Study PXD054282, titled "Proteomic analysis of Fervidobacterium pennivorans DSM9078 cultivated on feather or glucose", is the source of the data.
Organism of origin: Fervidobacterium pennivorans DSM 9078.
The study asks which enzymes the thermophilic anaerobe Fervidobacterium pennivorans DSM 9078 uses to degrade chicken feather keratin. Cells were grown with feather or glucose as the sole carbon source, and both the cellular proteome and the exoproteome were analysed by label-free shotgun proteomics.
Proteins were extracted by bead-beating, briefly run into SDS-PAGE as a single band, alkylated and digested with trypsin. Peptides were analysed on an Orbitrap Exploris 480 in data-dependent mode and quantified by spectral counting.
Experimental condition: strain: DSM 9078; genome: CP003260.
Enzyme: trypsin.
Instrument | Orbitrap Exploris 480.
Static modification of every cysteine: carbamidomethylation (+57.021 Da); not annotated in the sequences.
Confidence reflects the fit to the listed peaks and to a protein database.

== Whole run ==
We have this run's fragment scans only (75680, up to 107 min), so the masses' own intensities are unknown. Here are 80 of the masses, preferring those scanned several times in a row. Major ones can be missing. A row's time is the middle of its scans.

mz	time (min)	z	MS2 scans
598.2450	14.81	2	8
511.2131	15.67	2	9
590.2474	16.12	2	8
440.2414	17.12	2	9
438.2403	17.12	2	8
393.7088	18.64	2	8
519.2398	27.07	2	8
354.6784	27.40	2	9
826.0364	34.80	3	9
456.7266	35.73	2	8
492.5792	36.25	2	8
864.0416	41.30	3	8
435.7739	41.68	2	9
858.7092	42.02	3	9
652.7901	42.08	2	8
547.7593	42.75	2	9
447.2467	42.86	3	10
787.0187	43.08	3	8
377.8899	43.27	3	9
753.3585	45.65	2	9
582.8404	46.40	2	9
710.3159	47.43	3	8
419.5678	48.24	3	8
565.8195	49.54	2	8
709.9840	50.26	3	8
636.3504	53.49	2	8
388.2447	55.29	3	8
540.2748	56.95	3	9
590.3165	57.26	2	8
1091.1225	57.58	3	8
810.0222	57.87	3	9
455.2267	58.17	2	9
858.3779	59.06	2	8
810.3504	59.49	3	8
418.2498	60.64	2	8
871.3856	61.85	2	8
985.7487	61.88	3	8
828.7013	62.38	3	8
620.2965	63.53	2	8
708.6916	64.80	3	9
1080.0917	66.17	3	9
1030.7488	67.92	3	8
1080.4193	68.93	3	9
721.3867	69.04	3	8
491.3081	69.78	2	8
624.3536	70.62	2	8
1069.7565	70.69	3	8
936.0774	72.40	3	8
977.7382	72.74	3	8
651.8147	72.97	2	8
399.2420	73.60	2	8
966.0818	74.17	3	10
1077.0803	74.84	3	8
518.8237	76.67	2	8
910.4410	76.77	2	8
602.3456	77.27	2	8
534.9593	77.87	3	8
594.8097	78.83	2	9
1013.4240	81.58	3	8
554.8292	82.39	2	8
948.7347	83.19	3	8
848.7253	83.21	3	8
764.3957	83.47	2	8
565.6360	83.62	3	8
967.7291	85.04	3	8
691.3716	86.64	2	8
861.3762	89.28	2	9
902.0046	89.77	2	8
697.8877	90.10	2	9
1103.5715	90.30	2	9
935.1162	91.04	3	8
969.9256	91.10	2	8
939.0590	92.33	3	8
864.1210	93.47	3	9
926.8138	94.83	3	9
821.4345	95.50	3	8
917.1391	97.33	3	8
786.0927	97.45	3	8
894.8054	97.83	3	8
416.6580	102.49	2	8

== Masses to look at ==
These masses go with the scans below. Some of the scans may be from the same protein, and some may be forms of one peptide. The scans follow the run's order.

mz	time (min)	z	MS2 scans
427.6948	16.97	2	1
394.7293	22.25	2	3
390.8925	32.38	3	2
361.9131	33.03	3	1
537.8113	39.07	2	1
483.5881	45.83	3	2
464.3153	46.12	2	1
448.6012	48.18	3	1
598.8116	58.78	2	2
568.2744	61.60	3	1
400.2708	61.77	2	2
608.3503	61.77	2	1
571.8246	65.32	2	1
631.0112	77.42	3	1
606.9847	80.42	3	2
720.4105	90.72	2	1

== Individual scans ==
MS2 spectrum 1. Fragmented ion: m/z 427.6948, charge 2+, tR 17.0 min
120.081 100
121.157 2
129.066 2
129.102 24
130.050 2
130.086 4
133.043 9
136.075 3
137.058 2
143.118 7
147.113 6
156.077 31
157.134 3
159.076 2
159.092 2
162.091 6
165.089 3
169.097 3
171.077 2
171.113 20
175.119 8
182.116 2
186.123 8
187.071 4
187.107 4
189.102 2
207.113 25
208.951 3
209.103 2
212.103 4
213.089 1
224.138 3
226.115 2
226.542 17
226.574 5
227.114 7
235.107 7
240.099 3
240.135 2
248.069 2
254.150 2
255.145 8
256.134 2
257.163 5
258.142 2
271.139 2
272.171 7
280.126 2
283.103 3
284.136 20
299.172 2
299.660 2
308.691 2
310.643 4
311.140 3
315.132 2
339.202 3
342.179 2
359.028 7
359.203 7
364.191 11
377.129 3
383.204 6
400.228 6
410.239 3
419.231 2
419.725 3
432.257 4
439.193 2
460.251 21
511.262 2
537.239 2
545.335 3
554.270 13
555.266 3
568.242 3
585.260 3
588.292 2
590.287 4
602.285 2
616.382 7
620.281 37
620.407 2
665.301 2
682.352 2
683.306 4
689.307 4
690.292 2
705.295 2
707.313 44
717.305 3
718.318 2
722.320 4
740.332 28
ID: FSCTSPR
P(correct): 0.99
Protein: histidine kinase (Ferpe_1328, H9UD12)
Matched peaks: 175.119 y1 | 272.171 y2 | 359.203 y3 | 460.251 y4 | 620.281 y5 | 310.643 y5^2 | 707.313 y6 | 235.107 b2 | 255.145 y2-NH3 | 342.179 y3-NH3 | 689.307 y6-H2O | 690.292 y6-NH3 | 377.129 b3-H2O | 207.113 a2 | 248.069 int(SC) | 120.081 imm F | 133.043 imm C(cam)

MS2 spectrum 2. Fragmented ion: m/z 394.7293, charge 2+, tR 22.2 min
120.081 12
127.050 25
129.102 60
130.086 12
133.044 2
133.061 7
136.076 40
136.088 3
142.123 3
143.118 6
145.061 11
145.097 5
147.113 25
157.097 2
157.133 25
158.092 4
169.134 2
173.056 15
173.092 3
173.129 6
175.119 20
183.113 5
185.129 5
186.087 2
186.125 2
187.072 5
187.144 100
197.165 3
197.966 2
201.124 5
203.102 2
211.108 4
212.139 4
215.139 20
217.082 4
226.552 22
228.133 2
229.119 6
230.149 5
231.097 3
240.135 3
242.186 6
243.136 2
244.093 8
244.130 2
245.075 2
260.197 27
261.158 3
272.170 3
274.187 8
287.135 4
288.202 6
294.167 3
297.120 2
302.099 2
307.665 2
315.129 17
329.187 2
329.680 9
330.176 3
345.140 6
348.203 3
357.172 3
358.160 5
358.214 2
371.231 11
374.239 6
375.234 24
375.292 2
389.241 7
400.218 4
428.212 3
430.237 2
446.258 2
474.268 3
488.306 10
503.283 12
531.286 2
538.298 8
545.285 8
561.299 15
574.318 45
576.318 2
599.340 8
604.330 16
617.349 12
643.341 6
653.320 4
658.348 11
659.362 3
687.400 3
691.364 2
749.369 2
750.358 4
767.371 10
ID: TLAGGEIK
P(correct): 0.99
Protein: UPF0145 protein Ferpe_0833 (Ferpe_0833, H9UBQ6)
Matched peaks: 147.113 y1 | 260.197 y2 | 389.241 y3 | 446.258 y4 | 503.283 y5 | 574.318 y6 | 687.400 y7 | 215.139 b2 | 400.218 b5 | 129.102 y1-H2O | 130.086 y1-NH3 | 242.186 y2-H2O | 371.231 y3-H2O | 243.136 y5-H2O^2 | 187.144 a2 | 186.087 int(AGG) | 244.093 int(GGE) | 315.129 int(AGGE)
Likely interfering peptide: ATKINDYTVR, 3+, precursor 394.22. Ions: 173.092 b2 | 175.119 y1 | 274.187 y2 | 375.234 y3 | 538.298 y4 | 643.341 b6 | 653.320 y5 | 767.371 y6

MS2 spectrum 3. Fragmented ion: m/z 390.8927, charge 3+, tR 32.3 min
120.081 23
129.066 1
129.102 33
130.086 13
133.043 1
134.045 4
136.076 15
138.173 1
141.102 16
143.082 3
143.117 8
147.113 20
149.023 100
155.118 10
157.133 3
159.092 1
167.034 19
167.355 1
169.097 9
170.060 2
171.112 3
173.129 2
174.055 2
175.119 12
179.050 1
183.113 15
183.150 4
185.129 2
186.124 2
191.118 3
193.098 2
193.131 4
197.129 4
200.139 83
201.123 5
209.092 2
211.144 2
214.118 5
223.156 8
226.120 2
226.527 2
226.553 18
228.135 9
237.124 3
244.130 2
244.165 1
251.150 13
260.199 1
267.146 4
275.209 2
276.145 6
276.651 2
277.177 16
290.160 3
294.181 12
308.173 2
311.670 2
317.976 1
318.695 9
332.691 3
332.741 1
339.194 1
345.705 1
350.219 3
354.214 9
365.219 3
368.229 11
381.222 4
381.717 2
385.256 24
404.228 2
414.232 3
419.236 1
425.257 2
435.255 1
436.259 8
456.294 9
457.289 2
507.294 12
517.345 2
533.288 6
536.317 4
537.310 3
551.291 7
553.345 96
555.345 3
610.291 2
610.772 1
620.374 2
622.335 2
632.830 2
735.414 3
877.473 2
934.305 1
ID: HLGKDIAAAFK
P(correct): 0.99
Protein: UPF0145 protein Ferpe_0833 (Ferpe_0833, H9UBQ6)
Matched peaks: 147.113 y1 | 294.181 y2 | 365.219 y3 | 183.113 y3^2 | 507.294 y5 | 620.374 y6 | 251.150 b2 | 308.173 b3 | 436.259 b4 | 551.291 b5 | 276.145 b5^2 | 332.691 b6^2 | 735.414 b7 | 877.473 b9 | 129.102 y1-H2O | 130.086 y1-NH3 | 290.160 b3-H2O | 419.236 b4-NH3 | 533.288 b5-H2O | 267.146 b5-H2O^2 | 223.156 a2 | 214.118 int(AAA) | 414.232 int(LGKD) | 120.081 imm F

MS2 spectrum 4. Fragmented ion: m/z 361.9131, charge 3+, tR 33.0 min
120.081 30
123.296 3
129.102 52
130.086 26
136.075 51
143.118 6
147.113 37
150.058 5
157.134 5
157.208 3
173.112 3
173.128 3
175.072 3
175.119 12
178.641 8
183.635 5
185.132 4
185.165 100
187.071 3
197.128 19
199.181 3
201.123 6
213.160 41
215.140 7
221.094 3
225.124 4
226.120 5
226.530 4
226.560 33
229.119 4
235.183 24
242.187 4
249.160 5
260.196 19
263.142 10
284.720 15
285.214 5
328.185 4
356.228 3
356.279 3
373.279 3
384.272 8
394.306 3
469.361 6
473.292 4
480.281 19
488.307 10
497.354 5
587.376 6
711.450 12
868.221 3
ID: RKVIVDILK
P(correct): 0.99
Protein: Zc3h12a-like Ribonuclease domain protein (Ferpe_0600, H9UB37)
Matched peaks: 147.113 y1 | 260.196 y2 | 373.279 y3 | 488.307 y4 | 587.376 y5 | 384.272 b3 | 497.354 b4 | 711.450 b6 | 356.228 b6^2 | 129.102 y1-H2O | 130.086 y1-NH3 | 242.187 y2-H2O | 183.635 b3-H2O^2 | 356.279 a3 | 469.361 a4 | 328.185 int(IVD)

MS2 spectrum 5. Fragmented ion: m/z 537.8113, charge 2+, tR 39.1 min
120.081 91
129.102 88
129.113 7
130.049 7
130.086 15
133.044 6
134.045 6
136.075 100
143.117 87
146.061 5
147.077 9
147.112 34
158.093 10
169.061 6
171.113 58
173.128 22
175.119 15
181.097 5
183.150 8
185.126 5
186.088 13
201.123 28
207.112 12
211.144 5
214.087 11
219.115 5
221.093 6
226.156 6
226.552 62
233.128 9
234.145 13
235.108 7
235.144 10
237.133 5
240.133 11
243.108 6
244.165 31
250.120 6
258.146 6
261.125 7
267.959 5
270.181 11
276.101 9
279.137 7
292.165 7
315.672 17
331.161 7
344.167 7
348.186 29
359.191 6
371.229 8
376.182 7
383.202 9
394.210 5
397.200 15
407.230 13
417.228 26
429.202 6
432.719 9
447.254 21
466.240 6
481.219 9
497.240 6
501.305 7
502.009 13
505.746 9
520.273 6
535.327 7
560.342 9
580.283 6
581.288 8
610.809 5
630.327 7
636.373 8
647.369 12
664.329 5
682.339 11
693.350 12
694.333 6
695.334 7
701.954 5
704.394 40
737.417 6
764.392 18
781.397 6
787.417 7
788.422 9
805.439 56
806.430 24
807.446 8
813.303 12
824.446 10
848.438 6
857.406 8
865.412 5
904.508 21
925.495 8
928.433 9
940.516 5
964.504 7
ID: GIVTGSIVNSK
P(correct): 0.99
Protein: UPF0145 protein Ferpe_0833 (Ferpe_0833, H9UBQ6)
Matched peaks: 147.112 y1 | 234.145 y2 | 348.186 y3 | 447.254 y4 | 560.342 y5 | 647.369 y6 | 704.394 y7 | 805.439 y8 | 904.508 y9 | 171.113 b2 | 270.181 b3 | 371.229 b4 | 129.102 y1-H2O | 130.086 y1-NH3 | 331.161 y3-NH3 | 315.672 y6-NH3^2 | 788.422 y8-NH3 | 824.446 b9-NH3 | 143.117 a2 | 240.133 int(VTG-H2O) | 258.146 int(VTG) | 359.191 int(TGSI)

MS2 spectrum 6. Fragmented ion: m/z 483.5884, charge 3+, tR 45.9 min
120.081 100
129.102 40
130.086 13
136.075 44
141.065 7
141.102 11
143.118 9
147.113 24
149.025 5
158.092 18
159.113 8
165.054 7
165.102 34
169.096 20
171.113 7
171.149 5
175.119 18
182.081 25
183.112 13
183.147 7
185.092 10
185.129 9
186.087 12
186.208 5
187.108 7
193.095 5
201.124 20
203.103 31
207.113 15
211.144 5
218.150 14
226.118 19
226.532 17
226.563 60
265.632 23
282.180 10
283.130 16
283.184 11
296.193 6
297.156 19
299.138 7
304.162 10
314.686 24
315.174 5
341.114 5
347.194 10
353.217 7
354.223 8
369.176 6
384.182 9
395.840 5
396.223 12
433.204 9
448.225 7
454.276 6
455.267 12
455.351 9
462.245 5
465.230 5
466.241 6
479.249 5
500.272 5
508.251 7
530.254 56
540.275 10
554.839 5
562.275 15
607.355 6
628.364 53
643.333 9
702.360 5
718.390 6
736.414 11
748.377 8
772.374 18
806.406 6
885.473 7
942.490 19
ID: NAIAHGIELPEER
P(correct): 0.99
Protein: histidine kinase (Ferpe_1328, H9UD12)
Matched peaks: 175.119 y1 | 304.162 y2 | 433.204 y3 | 530.254 y4 | 265.632 y4^2 | 643.333 y5 | 772.374 y6 | 885.473 y7 | 942.490 y8 | 540.275 y9^2 | 186.087 b2 | 806.406 b8 | 500.272 b10-NH3^2 | 158.092 a2

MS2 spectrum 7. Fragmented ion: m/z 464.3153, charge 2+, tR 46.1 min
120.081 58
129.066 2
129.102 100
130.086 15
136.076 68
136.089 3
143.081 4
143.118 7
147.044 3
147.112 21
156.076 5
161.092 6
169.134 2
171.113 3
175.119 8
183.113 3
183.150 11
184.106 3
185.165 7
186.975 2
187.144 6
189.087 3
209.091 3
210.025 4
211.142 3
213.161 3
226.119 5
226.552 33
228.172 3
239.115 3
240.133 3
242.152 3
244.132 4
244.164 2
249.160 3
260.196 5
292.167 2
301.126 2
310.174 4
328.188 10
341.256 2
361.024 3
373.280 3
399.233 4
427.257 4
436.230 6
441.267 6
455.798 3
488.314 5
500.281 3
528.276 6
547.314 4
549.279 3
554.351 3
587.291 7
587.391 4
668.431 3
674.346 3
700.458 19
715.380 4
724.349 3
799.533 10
Against scan 4, this peptide measures about 156.10 Da lighter. Shared peaks include scan 4's y1, y2, y3 and y4. Moved by the same mass: that scan's b3 to 228.172 (b2 here), b4 to 341.256 (b3 here).
ID: KVIVDILK
P(correct): 0.99
Protein: Zc3h12a-like Ribonuclease domain protein (Ferpe_0600, H9UB37)
Matched peaks: 147.112 y1 | 260.196 y2 | 373.280 y3 | 488.314 y4 | 700.458 y6 | 799.533 y7 | 228.172 b2 | 341.256 b3 | 668.431 b6 | 129.102 y1-H2O | 130.086 y1-NH3 | 211.142 b2-NH3 | 455.798 precursor-NH3^2

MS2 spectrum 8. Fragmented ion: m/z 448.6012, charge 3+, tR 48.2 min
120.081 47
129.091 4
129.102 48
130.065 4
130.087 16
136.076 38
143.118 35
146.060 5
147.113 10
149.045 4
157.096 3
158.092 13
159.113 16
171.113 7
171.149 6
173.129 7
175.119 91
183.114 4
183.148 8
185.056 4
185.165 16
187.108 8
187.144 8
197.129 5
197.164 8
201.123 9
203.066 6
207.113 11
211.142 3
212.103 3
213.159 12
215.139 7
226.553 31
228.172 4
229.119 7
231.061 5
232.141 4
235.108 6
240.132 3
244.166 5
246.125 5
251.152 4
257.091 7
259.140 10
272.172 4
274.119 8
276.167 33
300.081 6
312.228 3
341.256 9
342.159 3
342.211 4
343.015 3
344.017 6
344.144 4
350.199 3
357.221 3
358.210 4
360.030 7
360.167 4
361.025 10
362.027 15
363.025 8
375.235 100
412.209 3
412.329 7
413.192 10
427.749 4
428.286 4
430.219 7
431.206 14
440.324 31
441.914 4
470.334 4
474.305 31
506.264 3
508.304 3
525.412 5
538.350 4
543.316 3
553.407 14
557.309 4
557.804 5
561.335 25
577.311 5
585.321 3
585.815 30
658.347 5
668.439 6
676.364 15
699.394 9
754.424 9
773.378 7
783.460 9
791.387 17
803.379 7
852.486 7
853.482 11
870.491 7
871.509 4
ID: KVLVIDDSVVTR
P(correct): 0.99
Protein: histidine kinase (Ferpe_1328, H9UD12)
Matched peaks: 175.119 y1 | 276.167 y2 | 375.235 y3 | 474.305 y4 | 561.335 y5 | 676.364 y6 | 791.387 y7 | 228.172 b2 | 341.256 b3 | 440.324 b4 | 553.407 b5 | 668.439 b6 | 783.460 b7 | 870.491 b8 | 158.092 y1-NH3 | 259.140 y2-NH3 | 357.221 y3-H2O | 358.210 y3-NH3 | 658.347 y6-H2O | 773.378 y7-H2O | 211.142 b2-NH3 | 852.486 b8-H2O | 412.329 a4 | 525.412 a5 | 159.113 int(SV-CO) | 173.129 int(VT-CO) | 183.114 int(VT-H2O) | 185.056 int(DS-H2O) | 185.165 int(VL-CO) | 187.108 int(SV) | 201.123 int(VT) | 203.066 int(DS) | 213.159 int(VL) | 229.119 int(ID) | 231.061 int(DD) | 312.228 int(VLV) | 344.144 int(IDD)

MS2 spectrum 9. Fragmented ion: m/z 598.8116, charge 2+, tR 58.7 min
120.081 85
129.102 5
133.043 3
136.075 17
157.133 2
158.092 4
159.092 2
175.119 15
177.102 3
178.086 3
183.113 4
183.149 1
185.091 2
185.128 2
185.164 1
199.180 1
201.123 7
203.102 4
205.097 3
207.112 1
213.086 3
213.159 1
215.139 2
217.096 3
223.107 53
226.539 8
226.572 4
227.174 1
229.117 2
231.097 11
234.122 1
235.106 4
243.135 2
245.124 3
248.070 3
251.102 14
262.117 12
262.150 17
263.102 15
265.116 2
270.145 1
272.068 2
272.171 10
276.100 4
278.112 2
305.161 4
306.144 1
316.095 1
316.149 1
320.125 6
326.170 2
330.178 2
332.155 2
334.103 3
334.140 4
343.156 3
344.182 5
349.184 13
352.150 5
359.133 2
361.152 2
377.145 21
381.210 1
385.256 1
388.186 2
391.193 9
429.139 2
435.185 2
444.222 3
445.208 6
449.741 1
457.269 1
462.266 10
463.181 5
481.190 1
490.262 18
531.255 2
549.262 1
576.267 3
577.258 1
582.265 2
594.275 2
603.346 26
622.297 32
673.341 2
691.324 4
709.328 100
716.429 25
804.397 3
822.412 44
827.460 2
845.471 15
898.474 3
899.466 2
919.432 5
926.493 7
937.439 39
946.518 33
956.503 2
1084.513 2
ID: SYTELLVESR
P(correct): 0.99
Protein: UPF0145 protein Ferpe_0833 (Ferpe_0833, H9UBQ6)
Matched peaks: 175.119 y1 | 262.150 y2 | 391.193 y3 | 490.262 y4 | 603.346 y5 | 716.429 y6 | 845.471 y7 | 946.518 y8 | 251.102 b2 | 352.150 b3 | 481.190 b4 | 594.275 b5 | 158.092 y1-NH3 | 245.124 y2-NH3 | 827.460 y7-H2O | 334.140 b3-H2O | 463.181 b4-H2O | 576.267 b5-H2O | 223.107 a2 | 316.149 int(VES) | 326.170 int(TEL-H2O) | 344.182 int(TEL) | 136.075 imm Y

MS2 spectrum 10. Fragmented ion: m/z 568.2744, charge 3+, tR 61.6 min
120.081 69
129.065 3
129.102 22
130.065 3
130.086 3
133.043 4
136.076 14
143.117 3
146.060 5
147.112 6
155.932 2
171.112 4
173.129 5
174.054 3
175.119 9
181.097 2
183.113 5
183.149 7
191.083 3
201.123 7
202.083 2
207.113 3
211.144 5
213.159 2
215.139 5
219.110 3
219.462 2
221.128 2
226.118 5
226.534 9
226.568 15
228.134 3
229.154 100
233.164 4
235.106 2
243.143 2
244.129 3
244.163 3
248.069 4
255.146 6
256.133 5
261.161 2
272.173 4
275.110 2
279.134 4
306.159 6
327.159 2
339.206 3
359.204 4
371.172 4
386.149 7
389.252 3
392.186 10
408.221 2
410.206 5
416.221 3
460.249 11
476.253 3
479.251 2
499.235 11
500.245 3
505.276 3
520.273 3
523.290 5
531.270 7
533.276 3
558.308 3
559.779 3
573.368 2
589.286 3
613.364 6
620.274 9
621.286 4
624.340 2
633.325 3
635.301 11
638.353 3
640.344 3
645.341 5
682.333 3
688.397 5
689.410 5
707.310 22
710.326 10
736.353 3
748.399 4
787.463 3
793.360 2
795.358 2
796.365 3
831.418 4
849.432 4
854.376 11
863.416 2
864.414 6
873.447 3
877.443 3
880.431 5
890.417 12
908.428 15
Compared with scan 1, the neutral mass is about 848.43 Da heavier. Recurring here: scan 1's y1, y2, y3, y4, y5 and y6.
ID: DKLYDITFSCTSPR
P(correct): 0.99
Protein: histidine kinase (Ferpe_1328, H9UD12)
Matched peaks: 175.119 y1 | 272.173 y2 | 359.204 y3 | 460.249 y4 | 620.274 y5 | 707.310 y6 | 854.376 y7 | 244.129 b2 | 520.273 b4 | 635.301 b5 | 748.399 b6 | 849.432 b7 | 255.146 y2-NH3 | 226.118 b2-H2O | 339.206 b3-H2O | 831.418 b7-H2O | 416.221 b7-H2O^2 | 533.276 b9-H2O^2 | 120.081 imm F | 133.043 imm C(cam) | 136.076 imm Y

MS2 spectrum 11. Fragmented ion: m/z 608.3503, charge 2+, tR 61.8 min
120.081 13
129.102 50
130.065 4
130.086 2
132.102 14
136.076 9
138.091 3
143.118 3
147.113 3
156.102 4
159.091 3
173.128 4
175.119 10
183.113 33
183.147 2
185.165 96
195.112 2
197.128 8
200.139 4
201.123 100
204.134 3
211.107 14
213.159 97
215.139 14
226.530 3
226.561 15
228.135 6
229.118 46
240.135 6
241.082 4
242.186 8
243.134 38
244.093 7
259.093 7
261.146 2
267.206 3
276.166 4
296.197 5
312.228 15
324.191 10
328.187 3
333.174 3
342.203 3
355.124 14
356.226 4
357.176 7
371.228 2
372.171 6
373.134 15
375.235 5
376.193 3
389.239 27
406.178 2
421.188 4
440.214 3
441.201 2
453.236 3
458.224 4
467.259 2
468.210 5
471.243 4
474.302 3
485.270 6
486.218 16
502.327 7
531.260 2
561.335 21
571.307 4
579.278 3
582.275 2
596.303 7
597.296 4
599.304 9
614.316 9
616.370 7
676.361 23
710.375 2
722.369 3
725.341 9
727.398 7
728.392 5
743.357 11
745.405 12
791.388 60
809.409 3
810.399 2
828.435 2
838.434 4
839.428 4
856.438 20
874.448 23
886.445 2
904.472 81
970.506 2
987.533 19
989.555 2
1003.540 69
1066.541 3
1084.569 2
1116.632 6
Relative to scan 8, the neutral mass is about 128.10 Da lighter. Recurring here: scan 8's y1, y2, y3, y4, y5, y6 and y7. Moved by the same mass: scan 8's b3 to 213.159 (b2 here), b4 to 312.228 (b3 here).
ID: VLVIDDSVVTR
P(correct): 0.99
Protein: histidine kinase (Ferpe_1328, H9UD12)
Matched peaks: 175.119 y1 | 276.166 y2 | 375.235 y3 | 474.302 y4 | 561.335 y5 | 676.361 y6 | 791.388 y7 | 904.472 y8 | 1003.540 y9 | 1116.632 y10 | 213.159 b2 | 312.228 b3 | 185.165 a2 | 328.187 int(VID)

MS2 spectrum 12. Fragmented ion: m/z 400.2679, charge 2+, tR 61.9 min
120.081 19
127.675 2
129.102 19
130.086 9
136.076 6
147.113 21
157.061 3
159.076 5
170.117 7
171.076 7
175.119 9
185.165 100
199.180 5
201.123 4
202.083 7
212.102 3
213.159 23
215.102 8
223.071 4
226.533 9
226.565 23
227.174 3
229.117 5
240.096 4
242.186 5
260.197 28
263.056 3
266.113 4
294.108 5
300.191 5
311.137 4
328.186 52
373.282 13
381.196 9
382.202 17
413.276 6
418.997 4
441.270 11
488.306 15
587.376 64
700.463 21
Relative to scan 7, this peptide measures about 128.09 Da lighter. Recurring here: scan 7's y1, y2, y3, y4 and y6. Moved by the same mass: that scan's b3 to 213.159 (b2 here).
ID: VIVDILK
P(correct): 0.99
Protein: Zc3h12a-like Ribonuclease domain protein (Ferpe_0600, H9UB37)
Matched peaks: 147.113 y1 | 260.197 y2 | 373.282 y3 | 488.306 y4 | 587.376 y5 | 700.463 y6 | 213.159 b2 | 129.102 y1-H2O | 130.086 y1-NH3 | 242.186 y2-H2O | 185.165 a2 | 199.180 int(IL-CO) | 201.123 int(DI-CO) | 215.102 int(VD) | 227.174 int(IL) | 229.117 int(DI) | 328.186 int(IVD) | 441.270 int(IVDI)

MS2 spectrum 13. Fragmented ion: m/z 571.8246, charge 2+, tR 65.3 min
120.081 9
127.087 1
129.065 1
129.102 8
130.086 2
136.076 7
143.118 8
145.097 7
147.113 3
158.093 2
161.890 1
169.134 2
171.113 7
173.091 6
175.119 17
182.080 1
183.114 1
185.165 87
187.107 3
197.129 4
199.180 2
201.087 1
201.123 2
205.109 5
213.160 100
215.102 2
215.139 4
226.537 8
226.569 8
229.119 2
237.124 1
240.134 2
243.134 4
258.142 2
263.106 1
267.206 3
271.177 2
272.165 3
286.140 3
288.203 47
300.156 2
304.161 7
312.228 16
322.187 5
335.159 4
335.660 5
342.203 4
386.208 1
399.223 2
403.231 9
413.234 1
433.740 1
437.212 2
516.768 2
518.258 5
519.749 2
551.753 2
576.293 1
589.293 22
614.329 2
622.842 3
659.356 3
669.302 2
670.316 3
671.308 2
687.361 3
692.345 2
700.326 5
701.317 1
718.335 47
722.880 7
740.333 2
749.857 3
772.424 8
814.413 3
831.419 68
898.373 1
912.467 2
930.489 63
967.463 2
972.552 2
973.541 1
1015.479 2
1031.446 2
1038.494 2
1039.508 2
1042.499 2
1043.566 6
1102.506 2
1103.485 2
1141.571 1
ID: VLVLEADDLR
P(correct): 0.99
Protein: histidine kinase (Ferpe_1328, H9UD12)
Matched peaks: 175.119 y1 | 288.203 y2 | 403.231 y3 | 518.258 y4 | 589.293 y5 | 718.335 y6 | 831.419 y7 | 930.489 y8 | 1043.566 y9 | 213.160 b2 | 312.228 b3 | 158.093 y1-NH3 | 271.177 y2-NH3 | 700.326 y6-H2O | 185.165 a2 | 173.091 int(EA-CO) | 201.087 int(EA) | 201.123 int(DL-CO) | 215.139 int(LE-CO) | 229.119 int(DL) | 243.134 int(LE) | 342.203 int(VLE)

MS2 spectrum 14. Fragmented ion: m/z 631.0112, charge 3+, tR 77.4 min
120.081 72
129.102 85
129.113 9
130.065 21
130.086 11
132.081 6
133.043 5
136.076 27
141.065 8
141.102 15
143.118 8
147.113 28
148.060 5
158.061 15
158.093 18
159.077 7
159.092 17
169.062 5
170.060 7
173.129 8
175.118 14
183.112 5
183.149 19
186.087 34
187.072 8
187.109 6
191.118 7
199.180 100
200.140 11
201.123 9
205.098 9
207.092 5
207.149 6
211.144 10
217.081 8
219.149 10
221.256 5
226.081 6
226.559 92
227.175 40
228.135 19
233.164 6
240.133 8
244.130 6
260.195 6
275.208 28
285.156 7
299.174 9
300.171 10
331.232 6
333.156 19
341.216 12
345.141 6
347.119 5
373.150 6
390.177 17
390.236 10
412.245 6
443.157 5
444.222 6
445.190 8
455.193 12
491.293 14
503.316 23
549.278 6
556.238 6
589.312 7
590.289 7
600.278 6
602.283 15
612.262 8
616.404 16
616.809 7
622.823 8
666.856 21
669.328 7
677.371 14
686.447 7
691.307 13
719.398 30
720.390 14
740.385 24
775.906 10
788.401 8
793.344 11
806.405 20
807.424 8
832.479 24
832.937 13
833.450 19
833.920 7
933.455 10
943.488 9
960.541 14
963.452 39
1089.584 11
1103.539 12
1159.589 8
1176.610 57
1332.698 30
ID: LLNAFGVSEQLSELDKK
P(correct): 0.99
Protein: Cell division protein FtsI/penicillin-binding protein 2 (Ferpe_2059, H9UF12)
Matched peaks: 147.113 y1 | 275.208 y2 | 390.236 y3 | 503.316 y4 | 719.398 y6 | 832.479 y7 | 960.541 y8 | 1089.584 y9 | 1176.610 y10 | 1332.698 y12 | 666.856 y12^2 | 740.385 y13^2 | 775.906 y14^2 | 832.937 y15^2 | 227.175 b2 | 341.216 b3 | 129.102 y1-H2O | 130.086 y1-NH3 | 187.109 y3-NH3^2 | 1159.589 y10-NH3 | 199.180 a2 | 244.130 int(GVS) | 299.174 int(LNA) | 333.156 int(NAF) | 345.141 int(SEQ) | 390.177 int(NAFG) | 120.081 imm F

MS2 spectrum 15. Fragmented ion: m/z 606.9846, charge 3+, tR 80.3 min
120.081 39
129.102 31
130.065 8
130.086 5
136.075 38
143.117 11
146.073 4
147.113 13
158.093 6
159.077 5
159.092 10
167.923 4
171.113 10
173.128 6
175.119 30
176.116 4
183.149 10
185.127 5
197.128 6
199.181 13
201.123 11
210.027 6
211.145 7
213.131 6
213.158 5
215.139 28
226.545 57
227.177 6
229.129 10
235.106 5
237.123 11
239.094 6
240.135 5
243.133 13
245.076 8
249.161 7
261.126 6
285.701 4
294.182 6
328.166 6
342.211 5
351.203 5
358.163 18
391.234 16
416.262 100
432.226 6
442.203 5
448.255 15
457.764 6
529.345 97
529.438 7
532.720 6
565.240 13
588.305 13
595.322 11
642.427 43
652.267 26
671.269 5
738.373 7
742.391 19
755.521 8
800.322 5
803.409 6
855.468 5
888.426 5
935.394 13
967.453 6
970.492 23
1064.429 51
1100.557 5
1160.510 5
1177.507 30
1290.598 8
ID: TYYHSPADELILGLAR
P(correct): 0.99
Protein: Zc3h12a-like Ribonuclease domain protein (Ferpe_0600, H9UB37)
Matched peaks: 175.119 y1 | 416.262 y4 | 529.345 y5 | 642.427 y6 | 755.521 y7 | 565.240 b4 | 652.267 b5 | 935.394 b8 | 1064.429 b9 | 532.720 b9^2 | 1177.507 b10 | 1290.598 b11 | 158.093 y1-NH3 | 229.129 y2-NH3 | 342.211 y3-NH3 | 237.123 a2 | 143.117 int(LG-CO) | 171.113 int(LG) | 185.127 int(LA) | 199.181 int(LI-CO) | 227.177 int(LI) | 245.076 int(DE) | 136.075 imm Y
Likely interfering peptide: IEDIFATTFR, 2+, precursor 606.82. Ions: 243.133 b2 | 358.163 b3 | 595.322 y5 | 742.391 y6 | 855.468 y7 | 970.492 y8

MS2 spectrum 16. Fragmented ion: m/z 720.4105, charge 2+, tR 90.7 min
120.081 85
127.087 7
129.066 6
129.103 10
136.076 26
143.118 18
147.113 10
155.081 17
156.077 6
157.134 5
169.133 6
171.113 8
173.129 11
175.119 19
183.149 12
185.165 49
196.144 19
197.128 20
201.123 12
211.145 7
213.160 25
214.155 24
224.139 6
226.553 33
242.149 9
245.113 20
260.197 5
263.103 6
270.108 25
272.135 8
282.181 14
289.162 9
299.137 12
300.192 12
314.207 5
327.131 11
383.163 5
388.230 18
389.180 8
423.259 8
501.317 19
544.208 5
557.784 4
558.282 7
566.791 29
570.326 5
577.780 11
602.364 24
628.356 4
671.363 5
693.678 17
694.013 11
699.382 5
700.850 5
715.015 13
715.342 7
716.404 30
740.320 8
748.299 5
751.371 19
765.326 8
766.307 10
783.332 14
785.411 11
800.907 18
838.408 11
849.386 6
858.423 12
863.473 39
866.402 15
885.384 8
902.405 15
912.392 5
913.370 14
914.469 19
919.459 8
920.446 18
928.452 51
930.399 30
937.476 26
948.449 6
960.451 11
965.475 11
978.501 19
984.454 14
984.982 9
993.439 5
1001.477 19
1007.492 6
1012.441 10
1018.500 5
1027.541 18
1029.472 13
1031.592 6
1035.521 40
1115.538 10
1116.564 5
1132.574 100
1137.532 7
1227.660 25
ID: LVSLLENTFYIK
P(correct): 0.99
Protein: histidine kinase (Ferpe_1328, H9UD12)
Matched peaks: 147.113 y1 | 260.197 y2 | 423.259 y3 | 570.326 y4 | 671.363 y5 | 785.411 y6 | 914.469 y7 | 1027.541 y8 | 1227.660 y10 | 213.160 b2 | 300.192 b3 | 129.103 y1-H2O | 282.181 b3-H2O | 185.165 a2 | 314.207 int(SLL) | 120.081 imm F | 136.076 imm Y

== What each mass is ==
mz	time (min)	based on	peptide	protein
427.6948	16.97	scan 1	FSCTSPR	histidine kinase (H9UD12)
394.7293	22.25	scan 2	TLAGGEIK	UPF0145 protein Ferpe_0833 (H9UBQ6)
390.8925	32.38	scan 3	HLGKDIAAAFK	UPF0145 protein Ferpe_0833 (H9UBQ6)
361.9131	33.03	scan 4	RKVIVDILK	Zc3h12a-like Ribonuclease domain protein (H9UB37)
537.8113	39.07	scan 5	GIVTGSIVNSK	UPF0145 protein Ferpe_0833 (H9UBQ6)
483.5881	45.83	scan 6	NAIAHGIELPEER	histidine kinase (H9UD12)
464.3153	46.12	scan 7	KVIVDILK	Zc3h12a-like Ribonuclease domain protein (H9UB37)
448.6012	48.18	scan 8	KVLVIDDSVVTR	histidine kinase (H9UD12)
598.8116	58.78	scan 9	SYTELLVESR	UPF0145 protein Ferpe_0833 (H9UBQ6)
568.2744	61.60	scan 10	DKLYDITFSCTSPR	histidine kinase (H9UD12)
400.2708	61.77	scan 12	VIVDILK	Zc3h12a-like Ribonuclease domain protein (H9UB37)
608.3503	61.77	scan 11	VLVIDDSVVTR	histidine kinase (H9UD12)
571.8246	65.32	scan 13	VLVLEADDLR	histidine kinase (H9UD12)
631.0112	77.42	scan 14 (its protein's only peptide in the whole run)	LLNAFGVSEQLSELDKK	Cell division protein FtsI/penicillin-binding protein 2 (H9UF12) (rests on one peptide)
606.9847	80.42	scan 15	TYYHSPADELILGLAR	Zc3h12a-like Ribonuclease domain protein (H9UB37)
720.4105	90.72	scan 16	LVSLLENTFYIK	histidine kinase (H9UD12)

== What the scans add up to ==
- Scans 1, 6, 8, 10, 11, 13 and 16: 7 peptides of histidine kinase (Ferpe_1328, H9UD12). These scans cover residues 168-179, 231-243, 359-368, 394-407 and 471-482 of its 585 residues.
- Scans 2, 3, 5 and 9: 4 peptides of UPF0145 protein Ferpe_0833 (Ferpe_0833, H9UBQ6). These scans cover residues 19-58 of its 107 residues.
- Scans 4, 7, 12 and 15: 4 peptides of Zc3h12a-like Ribonuclease domain protein (Ferpe_0600, H9UB37). These scans cover residues 26-34 and 269-284 of its 312 residues.